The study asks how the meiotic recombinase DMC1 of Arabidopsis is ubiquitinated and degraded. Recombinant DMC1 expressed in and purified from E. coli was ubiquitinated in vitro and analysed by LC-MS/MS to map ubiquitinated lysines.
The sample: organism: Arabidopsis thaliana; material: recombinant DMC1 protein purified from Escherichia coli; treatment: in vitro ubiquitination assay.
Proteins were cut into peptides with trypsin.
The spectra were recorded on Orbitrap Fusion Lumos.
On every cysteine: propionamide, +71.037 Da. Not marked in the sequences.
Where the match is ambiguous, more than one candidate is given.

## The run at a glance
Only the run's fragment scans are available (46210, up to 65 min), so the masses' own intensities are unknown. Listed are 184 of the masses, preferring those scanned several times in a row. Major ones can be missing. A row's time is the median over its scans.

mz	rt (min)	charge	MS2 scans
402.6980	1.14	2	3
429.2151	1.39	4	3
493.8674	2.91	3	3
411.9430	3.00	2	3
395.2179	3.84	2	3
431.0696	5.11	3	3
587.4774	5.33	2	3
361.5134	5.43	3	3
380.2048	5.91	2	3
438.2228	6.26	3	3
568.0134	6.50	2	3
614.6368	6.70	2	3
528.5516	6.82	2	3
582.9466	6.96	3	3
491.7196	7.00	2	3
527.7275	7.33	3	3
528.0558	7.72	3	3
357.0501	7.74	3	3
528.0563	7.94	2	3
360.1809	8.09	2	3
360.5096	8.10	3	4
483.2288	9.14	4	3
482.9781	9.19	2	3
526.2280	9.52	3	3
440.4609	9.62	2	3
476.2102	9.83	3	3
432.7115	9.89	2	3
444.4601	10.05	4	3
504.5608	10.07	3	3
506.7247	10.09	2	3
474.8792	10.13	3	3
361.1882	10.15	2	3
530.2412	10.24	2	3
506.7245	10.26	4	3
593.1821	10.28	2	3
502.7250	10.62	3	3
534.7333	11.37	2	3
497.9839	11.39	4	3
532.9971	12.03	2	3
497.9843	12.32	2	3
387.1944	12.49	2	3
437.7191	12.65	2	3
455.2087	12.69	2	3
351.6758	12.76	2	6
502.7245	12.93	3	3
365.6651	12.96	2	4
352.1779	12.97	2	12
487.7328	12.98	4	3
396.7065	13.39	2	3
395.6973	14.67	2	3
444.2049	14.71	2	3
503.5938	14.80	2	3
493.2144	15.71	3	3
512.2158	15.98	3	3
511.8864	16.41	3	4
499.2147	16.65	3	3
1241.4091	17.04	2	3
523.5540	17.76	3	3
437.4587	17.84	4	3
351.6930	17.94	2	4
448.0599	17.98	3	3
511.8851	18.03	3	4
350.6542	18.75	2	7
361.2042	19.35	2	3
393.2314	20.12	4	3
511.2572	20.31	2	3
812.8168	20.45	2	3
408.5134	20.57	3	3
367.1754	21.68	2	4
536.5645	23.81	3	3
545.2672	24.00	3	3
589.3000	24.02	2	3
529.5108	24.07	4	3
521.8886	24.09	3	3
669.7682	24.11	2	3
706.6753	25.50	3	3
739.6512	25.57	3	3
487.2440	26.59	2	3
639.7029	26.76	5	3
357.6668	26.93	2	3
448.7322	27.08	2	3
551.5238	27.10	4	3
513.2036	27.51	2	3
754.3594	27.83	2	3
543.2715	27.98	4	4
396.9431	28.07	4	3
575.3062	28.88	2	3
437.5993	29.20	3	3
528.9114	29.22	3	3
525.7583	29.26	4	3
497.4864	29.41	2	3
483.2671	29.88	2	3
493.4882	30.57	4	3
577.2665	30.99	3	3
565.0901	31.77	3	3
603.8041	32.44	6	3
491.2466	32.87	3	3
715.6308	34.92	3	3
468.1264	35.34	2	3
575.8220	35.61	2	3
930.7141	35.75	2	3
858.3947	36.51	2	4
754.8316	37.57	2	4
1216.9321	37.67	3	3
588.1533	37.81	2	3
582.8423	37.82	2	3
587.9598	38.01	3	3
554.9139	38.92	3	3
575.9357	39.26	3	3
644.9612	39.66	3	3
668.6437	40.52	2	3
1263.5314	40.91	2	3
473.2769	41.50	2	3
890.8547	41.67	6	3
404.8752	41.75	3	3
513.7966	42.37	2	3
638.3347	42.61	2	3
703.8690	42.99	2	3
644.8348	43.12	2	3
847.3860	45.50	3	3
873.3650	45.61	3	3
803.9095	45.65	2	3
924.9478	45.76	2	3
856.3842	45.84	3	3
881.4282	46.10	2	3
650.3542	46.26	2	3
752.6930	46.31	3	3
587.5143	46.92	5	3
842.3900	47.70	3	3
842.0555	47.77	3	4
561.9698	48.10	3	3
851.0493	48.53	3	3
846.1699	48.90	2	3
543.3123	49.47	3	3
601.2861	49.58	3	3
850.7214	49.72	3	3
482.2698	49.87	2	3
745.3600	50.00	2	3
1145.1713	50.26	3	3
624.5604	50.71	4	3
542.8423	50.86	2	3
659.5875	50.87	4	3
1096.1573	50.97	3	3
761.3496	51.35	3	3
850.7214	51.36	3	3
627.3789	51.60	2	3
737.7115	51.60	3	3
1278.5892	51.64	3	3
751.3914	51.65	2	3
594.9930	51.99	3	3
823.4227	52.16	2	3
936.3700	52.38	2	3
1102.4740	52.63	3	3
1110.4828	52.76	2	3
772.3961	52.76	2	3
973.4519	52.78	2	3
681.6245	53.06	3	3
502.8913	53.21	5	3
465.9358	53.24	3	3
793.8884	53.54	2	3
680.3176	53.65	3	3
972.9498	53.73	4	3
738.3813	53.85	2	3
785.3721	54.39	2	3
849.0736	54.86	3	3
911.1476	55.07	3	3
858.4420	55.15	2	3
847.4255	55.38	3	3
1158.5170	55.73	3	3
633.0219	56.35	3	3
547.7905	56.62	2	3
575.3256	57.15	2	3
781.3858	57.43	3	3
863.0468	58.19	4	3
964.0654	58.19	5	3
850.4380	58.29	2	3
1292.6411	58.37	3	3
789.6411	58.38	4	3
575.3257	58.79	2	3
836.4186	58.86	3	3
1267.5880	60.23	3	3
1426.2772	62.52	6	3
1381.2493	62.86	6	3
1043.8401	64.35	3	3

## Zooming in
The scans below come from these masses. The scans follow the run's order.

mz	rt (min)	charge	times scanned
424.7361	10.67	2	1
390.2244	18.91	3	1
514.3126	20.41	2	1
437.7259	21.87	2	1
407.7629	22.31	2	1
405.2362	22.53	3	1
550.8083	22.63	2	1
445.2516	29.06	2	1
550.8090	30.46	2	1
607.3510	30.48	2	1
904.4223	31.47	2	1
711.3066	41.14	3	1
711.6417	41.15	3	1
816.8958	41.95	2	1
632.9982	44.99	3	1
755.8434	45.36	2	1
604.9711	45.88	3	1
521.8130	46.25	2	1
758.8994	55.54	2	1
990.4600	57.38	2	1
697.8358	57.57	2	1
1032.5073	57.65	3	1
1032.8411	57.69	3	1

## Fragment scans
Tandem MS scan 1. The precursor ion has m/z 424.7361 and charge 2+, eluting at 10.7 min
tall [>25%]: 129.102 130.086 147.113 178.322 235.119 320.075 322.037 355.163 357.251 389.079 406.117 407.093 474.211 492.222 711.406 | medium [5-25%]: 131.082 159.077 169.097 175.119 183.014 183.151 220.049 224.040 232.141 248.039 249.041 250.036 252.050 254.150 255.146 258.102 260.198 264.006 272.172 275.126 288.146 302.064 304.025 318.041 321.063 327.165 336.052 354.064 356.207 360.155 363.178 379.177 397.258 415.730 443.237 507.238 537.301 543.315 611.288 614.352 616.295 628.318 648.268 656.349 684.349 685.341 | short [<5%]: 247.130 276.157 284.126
Ranking:
  HPAGEPLK	0.99
What each peak is: y7 = 711.406 | b5 = 492.222 | y3 = 357.251 | y1 = 147.113 | b2 = 235.119 | y1-H2O = 129.102 | y1-NH3 = 130.086 | int. PAGE = 355.163 | b5-H2O = 474.211 | y6 = 614.352 | b3-H2O = 288.146 | y7++ = 356.207 | y5 = 543.315 | prec-H2O++ = 415.730 | b7-H2O = 684.349 | b4 = 363.178 | y2 = 260.198 | int. GEP = 284.126

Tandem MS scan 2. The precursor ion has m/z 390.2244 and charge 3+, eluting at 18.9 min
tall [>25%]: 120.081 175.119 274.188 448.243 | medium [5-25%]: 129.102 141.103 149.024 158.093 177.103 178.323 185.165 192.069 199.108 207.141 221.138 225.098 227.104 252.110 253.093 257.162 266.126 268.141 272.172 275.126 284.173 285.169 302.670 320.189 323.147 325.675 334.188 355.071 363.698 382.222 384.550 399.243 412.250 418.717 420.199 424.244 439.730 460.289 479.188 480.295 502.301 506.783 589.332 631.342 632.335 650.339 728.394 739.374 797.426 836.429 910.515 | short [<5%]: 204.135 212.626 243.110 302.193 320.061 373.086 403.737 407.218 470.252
Ranking:
  RQRPELDVR	0.99
What each peak is: y2 = 274.188 | b7++ = 448.243 | y1 = 175.119 | b3-NH3 = 424.244 | b5++ = 334.188 | y6 = 728.394 | b5-NH3 = 650.339 | y1-NH3 = 158.093 | y4 = 502.301 | b7-NH3++ = 439.730 | prec-NH3+++ = 384.550 | b3++ = 221.138 | int. PE-CO = 199.108 | y2-NH3 = 257.162 | y5 = 631.342 | y8++ = 506.783 | b2-NH3 = 268.141 | int. PE = 227.104 | b5-NH3++ = 325.675 | b2 = 285.169 | int. QRP = 382.222 | b3-NH3++ = 212.626

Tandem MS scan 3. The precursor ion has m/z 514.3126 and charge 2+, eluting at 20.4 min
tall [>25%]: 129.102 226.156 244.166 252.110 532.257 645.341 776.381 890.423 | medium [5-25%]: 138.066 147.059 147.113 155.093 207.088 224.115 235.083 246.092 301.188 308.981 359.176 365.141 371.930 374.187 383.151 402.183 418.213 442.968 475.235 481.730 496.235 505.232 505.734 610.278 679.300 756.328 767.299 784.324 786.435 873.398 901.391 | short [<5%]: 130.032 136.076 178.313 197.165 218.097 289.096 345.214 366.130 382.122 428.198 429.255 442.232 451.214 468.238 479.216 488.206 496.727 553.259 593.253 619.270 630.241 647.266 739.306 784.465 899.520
Ranking:
  KIEQAITPK	0.99
What each peak is: y2 = 244.166 | y2-H2O = 226.156 | y1-H2O = 129.102 | y1 = 147.113 | y7 = 786.435 | y3 = 345.214 | y8 = 899.520 | b7 = 784.465
Probable second peptide in the scan: HNMLGGCPK/2 at m/z 514.25, with b2 = 252.110 | b3 = 383.151 | y3 = 418.213 | y4 = 475.235 | b4 = 496.235 | y5 = 532.257 | b5 = 553.259 | b6 = 610.278 | y6 = 645.341 | y7 = 776.381 | b7 = 784.324 | y8 = 890.423

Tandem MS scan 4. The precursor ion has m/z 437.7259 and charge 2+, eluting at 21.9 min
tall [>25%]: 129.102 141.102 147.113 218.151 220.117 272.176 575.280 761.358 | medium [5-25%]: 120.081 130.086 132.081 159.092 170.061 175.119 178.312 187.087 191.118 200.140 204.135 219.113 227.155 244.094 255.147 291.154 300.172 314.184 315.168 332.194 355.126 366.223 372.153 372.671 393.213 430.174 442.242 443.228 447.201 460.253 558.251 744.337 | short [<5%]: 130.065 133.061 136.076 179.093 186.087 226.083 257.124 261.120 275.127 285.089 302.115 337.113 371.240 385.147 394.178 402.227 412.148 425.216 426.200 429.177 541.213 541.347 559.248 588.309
Ranking:
  LWDQQGK	0.99
What each peak is: y5 = 575.280 | y6 = 761.358 | a2 = 272.176 | y1 = 147.113 | y1-H2O = 129.102 | imm W = 159.092 | y3 = 332.194 | y4-NH3 = 443.228 | y3-NH3 = 315.168 | y4 = 460.253 | y2 = 204.135 | int. DQ = 244.094 | y5-NH3 = 558.251 | y3-H2O = 314.184 | y4-H2O = 442.242 | y6-NH3++ = 372.671 | y1-NH3 = 130.086 | b2 = 300.172 | int. WDQ = 430.174 | y6-NH3 = 744.337 | int. DQQ = 372.153 | int. DQQG = 429.177 | int. WD = 302.115 | int. QQ = 257.124 | int. QG = 186.087

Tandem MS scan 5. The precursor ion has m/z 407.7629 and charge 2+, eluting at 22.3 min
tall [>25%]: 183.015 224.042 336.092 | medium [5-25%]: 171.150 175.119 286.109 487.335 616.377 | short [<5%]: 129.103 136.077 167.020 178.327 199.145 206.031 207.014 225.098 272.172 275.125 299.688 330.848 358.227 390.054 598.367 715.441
Ranking:
  VVEALKR	0.85
What each peak is: y5 = 616.377 | a2 = 171.150 | y1 = 175.119 | y4 = 487.335 | y6 = 715.441 | b2 = 199.145 | y6++ = 358.227 | y5-H2O = 598.367 | y5-H2O++ = 299.688

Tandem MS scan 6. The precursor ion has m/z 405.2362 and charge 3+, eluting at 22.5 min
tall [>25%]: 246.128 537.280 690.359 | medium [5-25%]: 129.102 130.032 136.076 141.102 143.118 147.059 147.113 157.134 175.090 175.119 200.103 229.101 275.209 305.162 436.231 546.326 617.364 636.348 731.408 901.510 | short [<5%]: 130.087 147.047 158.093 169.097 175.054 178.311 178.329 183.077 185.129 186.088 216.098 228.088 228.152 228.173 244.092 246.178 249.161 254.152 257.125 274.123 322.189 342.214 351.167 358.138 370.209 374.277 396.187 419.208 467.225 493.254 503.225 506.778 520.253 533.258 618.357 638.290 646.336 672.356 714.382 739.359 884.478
Ranking:
  IAQGINAGDVKK	0.90
What each peak is: y1-H2O = 129.102 | a2 = 157.134 | y7 = 731.408 | y5 = 546.326 | y9 = 901.510 | y2 = 275.209 | y1 = 147.113 | y6 = 617.364 | y3 = 374.277 | b2 = 185.129 | y7-NH3 = 714.382 | y1-NH3 = 130.087 | b4 = 370.209 | a4 = 342.214 | y10-NH3++ = 506.778

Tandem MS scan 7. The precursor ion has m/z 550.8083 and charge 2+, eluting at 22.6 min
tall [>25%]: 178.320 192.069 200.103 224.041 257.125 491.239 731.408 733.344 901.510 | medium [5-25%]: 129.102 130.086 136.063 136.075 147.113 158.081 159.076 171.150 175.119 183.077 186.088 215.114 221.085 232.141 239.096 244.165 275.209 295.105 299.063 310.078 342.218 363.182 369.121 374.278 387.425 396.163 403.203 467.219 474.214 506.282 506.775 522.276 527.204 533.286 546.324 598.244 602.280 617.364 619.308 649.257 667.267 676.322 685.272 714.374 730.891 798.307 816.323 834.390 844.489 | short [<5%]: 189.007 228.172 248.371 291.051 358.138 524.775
Against scan 6, this peptide measures about 113.08 Da lighter. Recurring here: that scan's y1, y2, y3, y5, y6, y7 and y9. Moved by the same mass: that scan's b4 to 257.125 (b3 here).
Ranking:
  AQGINAGDVKK	0.99
What each peak is: y9 = 901.510 | y7 = 731.408 | b2 = 200.103 | b3 = 257.125 | b2-NH3 = 183.077 | y1-H2O = 129.102 | y10-NH3++ = 506.775 | y2 = 275.209 | y5 = 546.324 | y6 = 617.364 | y8 = 844.489 | y1 = 147.113 | y1-NH3 = 130.086 | y10-H2O++ = 506.282 | y7-NH3 = 714.374 | y3 = 374.278 | int. NAGD = 358.138

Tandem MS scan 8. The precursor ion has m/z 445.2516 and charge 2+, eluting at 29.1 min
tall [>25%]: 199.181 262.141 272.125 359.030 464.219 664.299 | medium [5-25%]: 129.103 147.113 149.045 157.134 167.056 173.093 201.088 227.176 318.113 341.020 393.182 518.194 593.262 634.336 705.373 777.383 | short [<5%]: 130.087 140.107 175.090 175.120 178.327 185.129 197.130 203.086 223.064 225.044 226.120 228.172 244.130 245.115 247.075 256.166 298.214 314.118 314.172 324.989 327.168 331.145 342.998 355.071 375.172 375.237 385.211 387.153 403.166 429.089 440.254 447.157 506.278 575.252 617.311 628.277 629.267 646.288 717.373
Ranking:
  ALAQLSMR	0.50
What each peak is: a2 = 157.134 | y6 = 705.373 | y5 = 634.336 | a3 = 228.172 | y4 = 506.278 | b2 = 185.129 | y5-NH3 = 617.311 | y1 = 175.120 | b3 = 256.166
Probable second peptide in the scan: LIAEAMDK/2 at m/z 445.74, with y1 = 147.113 | b2 = 227.176 | y2 = 262.141 | b3 = 298.214 | y3 = 393.182 | y4 = 464.219 | y5 = 593.262 | y6 = 664.299 | y7 = 777.383

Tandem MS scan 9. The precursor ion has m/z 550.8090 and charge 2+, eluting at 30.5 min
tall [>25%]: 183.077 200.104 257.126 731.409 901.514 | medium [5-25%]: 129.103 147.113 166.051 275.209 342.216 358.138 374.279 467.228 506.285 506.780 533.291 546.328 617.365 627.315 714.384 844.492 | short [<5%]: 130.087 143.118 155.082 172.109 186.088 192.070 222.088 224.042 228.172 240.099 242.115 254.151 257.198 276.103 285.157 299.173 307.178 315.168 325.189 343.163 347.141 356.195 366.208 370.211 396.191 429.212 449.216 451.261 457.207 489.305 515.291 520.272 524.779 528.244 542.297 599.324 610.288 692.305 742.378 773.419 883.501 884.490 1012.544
Same precursor as scan 7, but 8 min later. The peaks in common include that scan's y1, y2, y3, y5, y6, y7, y8 and y9.
Ranking:
  AQGINAGDVKK	0.99
What each peak is: y9 = 901.514 | y7 = 731.409 | b2 = 200.104 | b3 = 257.126 | b2-NH3 = 183.077 | y6 = 617.365 | y3 = 374.279 | y1-H2O = 129.103 | y10-NH3++ = 506.780 | y5 = 546.328 | y2 = 275.209 | y8 = 844.492 | a4 = 342.216 | y10-H2O++ = 506.285 | int. NAGD = 358.138 | y1 = 147.113 | y7-NH3 = 714.384 | b5-NH3 = 467.228 | y9-NH3 = 884.490 | y10-NH3 = 1012.544 | int. VK = 228.172 | a2 = 172.109 | b3-NH3 = 240.099 | int. QG = 186.088 | y1-NH3 = 130.087 | y10++ = 515.291 | y9++ = 451.261 | y9-H2O = 883.501 | int. GIN = 285.157 | y4 = 489.305 | b4 = 370.211 | y2-H2O = 257.198 | int. GINA = 356.195 | y7++ = 366.208 | prec-NH3++ = 542.297 | int. AGDV = 343.163 | int. QGI = 299.173

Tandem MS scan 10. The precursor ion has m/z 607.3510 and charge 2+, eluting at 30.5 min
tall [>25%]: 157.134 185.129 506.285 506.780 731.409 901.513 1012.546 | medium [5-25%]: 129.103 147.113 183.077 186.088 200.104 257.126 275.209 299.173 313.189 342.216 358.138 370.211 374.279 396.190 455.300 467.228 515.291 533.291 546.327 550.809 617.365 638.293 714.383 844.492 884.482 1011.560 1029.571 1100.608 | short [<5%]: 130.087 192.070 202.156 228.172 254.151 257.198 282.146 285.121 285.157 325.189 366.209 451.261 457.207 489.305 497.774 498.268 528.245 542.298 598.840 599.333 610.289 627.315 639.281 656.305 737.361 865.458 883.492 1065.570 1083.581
The same neutral mass as scan 6, in a different charge state, but 8 min later. Shared peaks include that scan's b4, y1, y2, y3, y5, y6, y7 and y9.
Ranking:
  IAQGINAGDVKK	0.99
What each peak is: y9 = 901.513 | y7 = 731.409 | y10-NH3++ = 506.780 | y10-H2O++ = 506.285 | a2 = 157.134 | y10-NH3 = 1012.546 | b2 = 185.129 | y10 = 1029.571 | y11 = 1100.608 | y6 = 617.365 | y11++ = 550.809 | y1-H2O = 129.103 | y3 = 374.279 | y5 = 546.327 | y8 = 844.492 | y2 = 275.209 | b4 = 370.211 | y10++ = 515.291 | int. AQ = 200.104 | y1 = 147.113 | b3 = 313.189 | int. AQG = 257.126 | int. QG = 186.088 | y7-NH3 = 714.383 | int. NAGD = 358.138 | int. QGI = 299.173 | a4 = 342.216 | y10-H2O = 1011.560 | y9-NH3 = 884.482 | y1-NH3 = 130.087 | int. VK = 228.172 | y4 = 489.305 | y9++ = 451.261 | y11-NH3 = 1083.581 | y11-NH3++ = 542.298 | y2-H2O = 257.198 | prec-NH3++ = 598.840 | y7++ = 366.209 | int. GIN = 285.157

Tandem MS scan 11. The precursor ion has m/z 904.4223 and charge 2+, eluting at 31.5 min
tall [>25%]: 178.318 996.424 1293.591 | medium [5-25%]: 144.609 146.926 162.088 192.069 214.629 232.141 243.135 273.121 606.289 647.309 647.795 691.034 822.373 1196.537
Ranking:
  IESGQPTVCSETCVGR	0.90
What each peak is: y11 = 1293.591 | y8 = 996.424 | b2 = 243.135 | int. SGQ = 273.121 | y7 = 822.373 | y2 = 232.141 | y10 = 1196.537 | y11++ = 647.309

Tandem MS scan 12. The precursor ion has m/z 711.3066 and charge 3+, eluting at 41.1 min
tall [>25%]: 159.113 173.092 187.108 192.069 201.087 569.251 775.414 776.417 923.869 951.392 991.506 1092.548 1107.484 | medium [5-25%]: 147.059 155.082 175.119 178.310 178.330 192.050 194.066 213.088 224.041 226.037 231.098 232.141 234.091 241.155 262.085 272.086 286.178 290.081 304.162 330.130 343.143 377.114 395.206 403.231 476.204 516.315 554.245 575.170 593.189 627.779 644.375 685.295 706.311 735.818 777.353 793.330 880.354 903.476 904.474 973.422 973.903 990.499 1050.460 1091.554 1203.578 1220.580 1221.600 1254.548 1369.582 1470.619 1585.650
Ranking:
  SVVSCDTDFGVCAHCYGR	0.99
What each peak is: a2 = 159.113 | b2 = 187.108 | y7 = 951.392 | y9 = 1107.484 | y15++ = 923.869 | y4 = 569.251 | y14++ = 880.354 | y5 = 706.311 | y10 = 1254.548 | y13++ = 793.330 | y6 = 777.353 | y10++ = 627.779 | y1 = 175.119 | y12++ = 735.818 | y8 = 1050.460 | y3 = 395.206 | y11 = 1369.582 | b3 = 286.178 | int. SC-CO = 234.091 | y11++ = 685.295 | y9++ = 554.245 | int. SC = 262.085 | y2 = 232.141 | int. CD = 290.081 | y12 = 1470.619 | y13 = 1585.650 | int. SCD = 377.114 | y7++ = 476.204
Probable second peptide in the scan: AEETSQMQLVER/2 at m/z 710.84, with b2 = 201.087 | y2 = 304.162 | b3 = 330.130 | y3 = 403.231 | y4 = 516.315 | y5 = 644.375 | y6 = 775.414 | y7 = 903.476 | y8 = 990.499 | y9 = 1091.554

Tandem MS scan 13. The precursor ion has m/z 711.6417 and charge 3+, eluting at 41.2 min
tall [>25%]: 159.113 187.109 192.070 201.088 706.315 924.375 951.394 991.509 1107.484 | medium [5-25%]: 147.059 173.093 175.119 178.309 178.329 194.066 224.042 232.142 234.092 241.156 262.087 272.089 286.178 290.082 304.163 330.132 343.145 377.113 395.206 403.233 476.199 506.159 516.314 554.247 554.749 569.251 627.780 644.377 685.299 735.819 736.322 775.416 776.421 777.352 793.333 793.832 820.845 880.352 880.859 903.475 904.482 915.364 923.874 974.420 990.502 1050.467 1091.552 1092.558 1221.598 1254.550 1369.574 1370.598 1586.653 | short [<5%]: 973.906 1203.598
Ranking:
  SVVSCDTDFGVCAHCYGR isolated at M+1	0.99
What each peak is: a2 = 159.113 | b2 = 187.109 | y7 = 951.394 | y9 = 1107.484 | y15++ 13C = 924.375 | y5 = 706.315 | y4 = 569.251 | y6 = 777.352 | y10 = 1254.550 | y15++ = 923.874 | y10++ = 627.780 | y12++ 13C = 736.322 | y12++ = 735.819 | y14++ 13C = 880.859 | y13++ 13C = 793.832 | int. SC-CO = 234.092 | y13++ = 793.333 | y1 = 175.119 | y14++ = 880.352 | y2 = 232.142 | y3 = 395.206 | b3 = 286.178 | y11 = 1369.574 | y8 = 1050.467 | y15-NH3++ = 915.364 | int. SC = 262.087 | int. CD = 290.082 | y9++ 13C = 554.749 | y9++ = 554.247 | int. SCD = 377.113 | y7++ = 476.199 | int. CDTD = 506.159 | y11++ = 685.299

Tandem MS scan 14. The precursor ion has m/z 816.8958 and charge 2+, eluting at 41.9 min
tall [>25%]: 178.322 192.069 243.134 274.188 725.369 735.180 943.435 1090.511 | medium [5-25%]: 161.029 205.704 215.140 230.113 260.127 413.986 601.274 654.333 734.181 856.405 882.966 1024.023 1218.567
Ranking:
  IEATQFSMAHQDVR	0.99
What each peak is: y2 = 274.188 | y8 = 943.435 | y9 = 1090.511 | b2 = 243.134 | y6 = 725.369 | y5 = 654.333 | y10 = 1218.567 | y7 = 856.405 | a2 = 215.140 | y10-NH3++ = 601.274 | int. TQ = 230.113

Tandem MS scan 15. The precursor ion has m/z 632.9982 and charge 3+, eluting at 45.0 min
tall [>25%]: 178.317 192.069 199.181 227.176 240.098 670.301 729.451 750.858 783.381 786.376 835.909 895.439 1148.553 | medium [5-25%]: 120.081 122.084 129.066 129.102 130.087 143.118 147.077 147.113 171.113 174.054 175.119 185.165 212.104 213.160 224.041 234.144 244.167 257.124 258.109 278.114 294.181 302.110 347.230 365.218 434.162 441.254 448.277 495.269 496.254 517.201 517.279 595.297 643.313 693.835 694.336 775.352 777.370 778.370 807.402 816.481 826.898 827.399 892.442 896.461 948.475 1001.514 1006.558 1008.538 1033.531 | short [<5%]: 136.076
Ranking:
  LLVANTHDHILCFSSR	0.99
What each peak is: y14++ = 835.909 | a2 = 199.181 | y13++ = 786.376 | b2 = 227.176 | y6 = 783.381 | y12++ = 750.858 | y5 = 670.301 | y9 = 1148.553 | y8 = 1033.531 | y15++ = 892.442 | y7 = 896.461 | y1 = 175.119 | imm F = 120.081 | int. VA = 171.113 | int. VA-CO = 143.118 | y14-NH3++ = 827.399 | y11++ 13C = 694.336 | y10++ = 643.313 | y11++ = 693.835 | y14-H2O++ = 826.898 | y4 = 496.254 | int. LV-CO = 185.165 | y13-H2O++ = 777.370 | b9 = 1001.514 | int. LV = 213.160

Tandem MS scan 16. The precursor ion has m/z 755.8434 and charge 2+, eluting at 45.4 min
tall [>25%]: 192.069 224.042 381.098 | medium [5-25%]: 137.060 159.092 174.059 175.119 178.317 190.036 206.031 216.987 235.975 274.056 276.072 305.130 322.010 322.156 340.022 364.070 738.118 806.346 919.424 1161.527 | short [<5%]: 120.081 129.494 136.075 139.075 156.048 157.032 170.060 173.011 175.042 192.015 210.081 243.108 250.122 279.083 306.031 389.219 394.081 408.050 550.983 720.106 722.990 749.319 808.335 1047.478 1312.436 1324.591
Ranking:
  WYNQLGMNDVDR	0.99
What each peak is: y7 = 806.346 | y10 = 1161.527 | a2 = 322.156 | imm W = 159.092 | y8 = 919.424 | y1 = 175.119 | y3 = 389.219 | y11 = 1324.591 | y9 = 1047.478 | y6 = 749.319 | imm Y = 136.075

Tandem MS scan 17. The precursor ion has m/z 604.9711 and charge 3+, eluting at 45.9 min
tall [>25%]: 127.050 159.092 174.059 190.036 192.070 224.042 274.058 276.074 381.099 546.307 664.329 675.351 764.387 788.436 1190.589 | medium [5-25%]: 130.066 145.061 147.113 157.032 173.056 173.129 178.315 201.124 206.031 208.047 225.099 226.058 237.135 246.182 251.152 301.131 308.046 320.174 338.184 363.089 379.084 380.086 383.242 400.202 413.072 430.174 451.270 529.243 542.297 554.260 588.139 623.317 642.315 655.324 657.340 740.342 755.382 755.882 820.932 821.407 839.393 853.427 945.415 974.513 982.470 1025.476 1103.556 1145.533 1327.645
Ranking:
  GDISIHSEWIEYHVK	0.99
What each peak is: y5 = 675.351 | y10++ = 664.329 | y9 = 1190.589 | imm W = 159.092 | y12++ = 764.387 | y6 = 788.436 | y4 = 546.307 | int. SIH = 338.184 | int. EYH = 430.174 | y3 = 383.242 | b8 = 839.393 | b2 = 173.056 | y10-H2O++ = 655.324 | y7 = 974.513 | y2 = 246.182 | b9 = 1025.476 | a2 = 145.061 | y8 = 1103.556 | int. SIH-H2O = 320.174 | y13++ = 820.932 | y5-H2O = 657.340 | int. EYHV = 529.243 | y1 = 147.113 | y12-H2O++ 13C = 755.882 | y12-H2O++ = 755.382 | b6 = 623.317 | y10 = 1327.645 | int. ISIH = 451.270 | int. YHV = 400.202

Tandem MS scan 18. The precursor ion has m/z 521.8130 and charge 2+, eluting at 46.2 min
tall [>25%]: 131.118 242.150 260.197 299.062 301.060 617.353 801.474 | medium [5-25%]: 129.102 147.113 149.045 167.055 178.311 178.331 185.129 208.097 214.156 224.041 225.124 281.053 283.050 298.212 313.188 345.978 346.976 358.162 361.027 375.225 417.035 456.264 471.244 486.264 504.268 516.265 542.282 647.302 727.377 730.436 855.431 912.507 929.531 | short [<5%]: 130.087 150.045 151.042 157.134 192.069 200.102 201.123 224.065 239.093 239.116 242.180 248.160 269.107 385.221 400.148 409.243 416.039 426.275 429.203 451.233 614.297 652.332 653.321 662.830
Ranking:
  IQAIIEDIK	0.99
What each peak is: y7 = 801.474 | b2 = 242.150 | y2 = 260.197 | y5 = 617.353 | y8-NH3 = 912.507 | y6 = 730.436 | y1-H2O = 129.102 | y4 = 504.268 | b3 = 313.188 | int. IED = 358.162 | b2-NH3 = 225.124 | y8 = 929.531 | y8-H2O++ = 456.264 | y3 = 375.225 | y1 = 147.113 | int. IIED = 471.244 | int. AII = 298.212 | a2 = 214.156 | int. AI = 185.129 | y1-NH3 = 130.087 | b4-NH3 = 409.243 | int. AI-CO = 157.134 | b4 = 426.275 | int. QA = 200.102

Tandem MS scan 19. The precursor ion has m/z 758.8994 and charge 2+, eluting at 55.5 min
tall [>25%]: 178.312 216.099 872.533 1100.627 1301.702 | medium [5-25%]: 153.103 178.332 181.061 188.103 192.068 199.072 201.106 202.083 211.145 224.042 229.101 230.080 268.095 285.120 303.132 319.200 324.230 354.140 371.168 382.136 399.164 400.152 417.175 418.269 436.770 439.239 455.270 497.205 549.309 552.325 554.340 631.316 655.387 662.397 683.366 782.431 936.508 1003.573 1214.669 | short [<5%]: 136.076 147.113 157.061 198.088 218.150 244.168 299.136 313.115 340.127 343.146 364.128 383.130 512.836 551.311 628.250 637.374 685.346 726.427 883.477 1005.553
Ranking:
  SQSNPMPIIMVTAK	0.99
What each peak is: b2 = 216.099 | y10 = 1100.627 | y8 = 872.533 | y12 = 1301.702 | y6 = 662.397 | y11 = 1214.669 | y5 = 549.309 | b3 = 303.132 | b3-H2O = 285.120 | int. PII = 324.230 | int. PIIMV = 554.340 | b2-NH3 = 199.072 | b4-NH3 = 400.152 | y3 = 319.200 | int. PM-CO = 201.106 | y9 = 1003.573 | b4-H2O = 399.164 | y8++ = 436.770 | int. PM = 229.101 | y4 = 418.269 | int. PMPIIM = 683.366 | int. PMPII = 552.325 | int. PMPI = 439.239 | b5-NH3 = 497.205 | int. MPII = 455.270 | b4 = 417.175 | int. PIIMVT = 655.387 | a2 = 188.103 | int. SN = 202.083 | int. PI = 211.145 | int. SNP = 299.136 | y1 = 147.113 | int. NPM = 343.146 | b2-H2O = 198.088 | y2 = 218.150

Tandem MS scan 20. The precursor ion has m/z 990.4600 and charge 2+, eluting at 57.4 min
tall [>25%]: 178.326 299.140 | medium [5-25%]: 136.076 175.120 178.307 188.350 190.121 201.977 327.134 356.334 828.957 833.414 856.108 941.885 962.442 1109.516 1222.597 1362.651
Ranking:
  YYLNGM(ox)LFETEGEELR	0.90
What each peak is: a2 = 299.140 | y9 = 1109.516 | y10 = 1222.597 | y12-CH4SO = 1362.651 | b2 = 327.134 | imm Y = 136.076 | y8 = 962.442 | y7 = 833.414 | y1 = 175.120

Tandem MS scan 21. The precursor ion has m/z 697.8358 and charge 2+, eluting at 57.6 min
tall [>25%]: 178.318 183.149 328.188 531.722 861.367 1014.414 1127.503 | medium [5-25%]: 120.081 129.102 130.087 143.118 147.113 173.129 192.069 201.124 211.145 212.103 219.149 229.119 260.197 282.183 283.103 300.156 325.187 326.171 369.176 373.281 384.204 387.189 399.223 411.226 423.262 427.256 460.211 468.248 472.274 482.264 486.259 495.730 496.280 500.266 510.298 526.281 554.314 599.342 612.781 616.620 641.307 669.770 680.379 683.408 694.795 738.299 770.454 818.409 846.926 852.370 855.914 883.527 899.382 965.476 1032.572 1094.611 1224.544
Ranking:
  GIPIDEEDFFGR	0.99
What each peak is: y8 = 1014.414 | y9 = 1127.503 | y10++ = 612.781 | y10 = 1224.544 | y7 = 899.382 | a2 = 143.118 | int. PID = 326.171 | y4 = 526.281 | imm F = 120.081 | b5 = 496.280 | y5 = 641.307

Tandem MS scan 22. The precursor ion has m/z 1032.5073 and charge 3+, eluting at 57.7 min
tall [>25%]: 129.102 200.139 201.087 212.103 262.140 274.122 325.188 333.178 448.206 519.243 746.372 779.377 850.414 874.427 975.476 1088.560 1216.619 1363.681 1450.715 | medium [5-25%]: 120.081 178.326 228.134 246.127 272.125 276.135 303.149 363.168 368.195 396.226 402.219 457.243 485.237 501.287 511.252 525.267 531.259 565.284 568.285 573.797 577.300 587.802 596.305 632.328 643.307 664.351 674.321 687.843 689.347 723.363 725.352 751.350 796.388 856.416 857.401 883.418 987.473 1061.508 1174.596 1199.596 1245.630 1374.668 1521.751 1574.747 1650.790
Ranking:
  VCKVYDAPNLAEAEASFQITQGGIADAKD	0.99
What each peak is: y10 = 975.476 | y8 = 746.372 | y11 = 1088.560 | y5 = 519.243 | y3 = 333.178 | b7 = 850.414 | int. PN = 212.103 | y14 = 1450.715 | y2 = 262.140 | b2 = 274.122 | y4 = 448.206 | int. PNL = 325.188 | y13 = 1363.681 | b6 = 779.377 | y12 = 1216.619 | y9 = 874.427 | int. AE = 201.087 | int. AK = 200.139 | b9++ = 531.259 | b4 = 501.287 | y7 = 689.347 | b9 = 1061.508 | y12-NH3 = 1199.596 | int. APNL = 396.226 | int. PNLAE = 525.267 | b10++ = 587.802 | y15 = 1521.751 | y9-NH3 = 857.401 | int. PNLAEA = 596.305 | int. AEA = 272.125 | b11 = 1245.630 | int. FQ = 276.135 | int. CK = 303.149 | b5 = 664.351 | b10 = 1174.596 | imm F = 120.081 | a2 = 246.127 | b3 = 402.219 | y6 = 632.328 | b12 = 1374.668 | b12++ = 687.843 | int. CKVY = 565.284 | y16 = 1650.790 | b13++ = 723.363 | b14 = 1574.747 | int. NL = 228.134 | int. SFQ = 363.168 | y9-H2O = 856.416

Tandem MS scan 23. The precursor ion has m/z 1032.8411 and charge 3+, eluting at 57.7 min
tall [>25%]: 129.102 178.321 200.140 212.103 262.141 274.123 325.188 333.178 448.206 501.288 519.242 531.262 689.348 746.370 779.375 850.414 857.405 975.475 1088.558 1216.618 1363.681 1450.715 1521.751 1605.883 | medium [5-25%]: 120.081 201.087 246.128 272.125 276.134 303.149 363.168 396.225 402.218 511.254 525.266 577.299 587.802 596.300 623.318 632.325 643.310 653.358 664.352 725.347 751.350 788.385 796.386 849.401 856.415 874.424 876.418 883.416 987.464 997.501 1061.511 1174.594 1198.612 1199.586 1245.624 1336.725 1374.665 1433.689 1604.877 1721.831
Ranking:
  VCKVYDAPNLAEAEASFQITQGGIADAKD isolated at M+1	0.99
What each peak is: y10 = 975.475 | y8 = 746.370 | y11 = 1088.558 | y5 = 519.242 | y3 = 333.178 | b7 = 850.414 | int. PN = 212.103 | y2 = 262.141 | int. PNL = 325.188 | y14 = 1450.715 | y4 = 448.206 | y13 = 1363.681 | b6 = 779.375 | b2 = 274.123 | y12 = 1216.618 | b9++ = 531.262 | y15 = 1521.751 | int. AK = 200.140 | y9-NH3 = 857.405 | b4 = 501.288 | y7 = 689.348 | int. AE = 201.087 | y9 = 874.424 | y12-NH3 = 1199.586 | b10 = 1174.594 | int. PNLAE = 525.266 | b9 = 1061.511 | b11 = 1245.624 | int. APNL = 396.225 | b5 = 664.352 | imm F = 120.081 | int. SFQ = 363.168 | b3 = 402.218 | int. FQ = 276.134 | b10++ = 587.802 | b11++ = 623.318 | a2 = 246.128 | int. AEA = 272.125 | int. CK = 303.149 | b12 = 1374.665 | y6 = 632.325 | y14-NH3 = 1433.689 | y9-H2O = 856.415 | y17 = 1721.831 | y12-H2O = 1198.612

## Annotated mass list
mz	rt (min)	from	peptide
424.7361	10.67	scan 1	HPAGEPLK
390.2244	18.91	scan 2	RQRPELDVR
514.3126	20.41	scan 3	KIEQAITPK
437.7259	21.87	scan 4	LWDQQGK
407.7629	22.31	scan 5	VVEALKR
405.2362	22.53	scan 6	IAQGINAGDVKK
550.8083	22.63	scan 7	AQGINAGDVKK
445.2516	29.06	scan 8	ALAQLSMR (only a guess)
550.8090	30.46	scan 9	AQGINAGDVKK
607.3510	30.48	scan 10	IAQGINAGDVKK
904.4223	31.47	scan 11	IESGQPTVCSETCVGR
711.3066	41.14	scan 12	SVVSCDTDFGVCAHCYGR
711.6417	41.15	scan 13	SVVSCDTDFGVCAHCYGR isolated at M+1
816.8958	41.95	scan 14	IEATQFSMAHQDVR
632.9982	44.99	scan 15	LLVANTHDHILCFSSR
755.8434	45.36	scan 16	WYNQLGMNDVDR
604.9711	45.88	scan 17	GDISIHSEWIEYHVK
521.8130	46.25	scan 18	IQAIIEDIK
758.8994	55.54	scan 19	SQSNPMPIIMVTAK
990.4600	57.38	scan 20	YYLNGM(ox)LFETEGEELR
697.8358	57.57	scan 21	GIPIDEEDFFGR
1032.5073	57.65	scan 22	VCKVYDAPNLAEAEASFQITQGGIADAKD
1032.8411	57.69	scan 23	VCKVYDAPNLAEAEASFQITQGGIADAKD isolated at M+1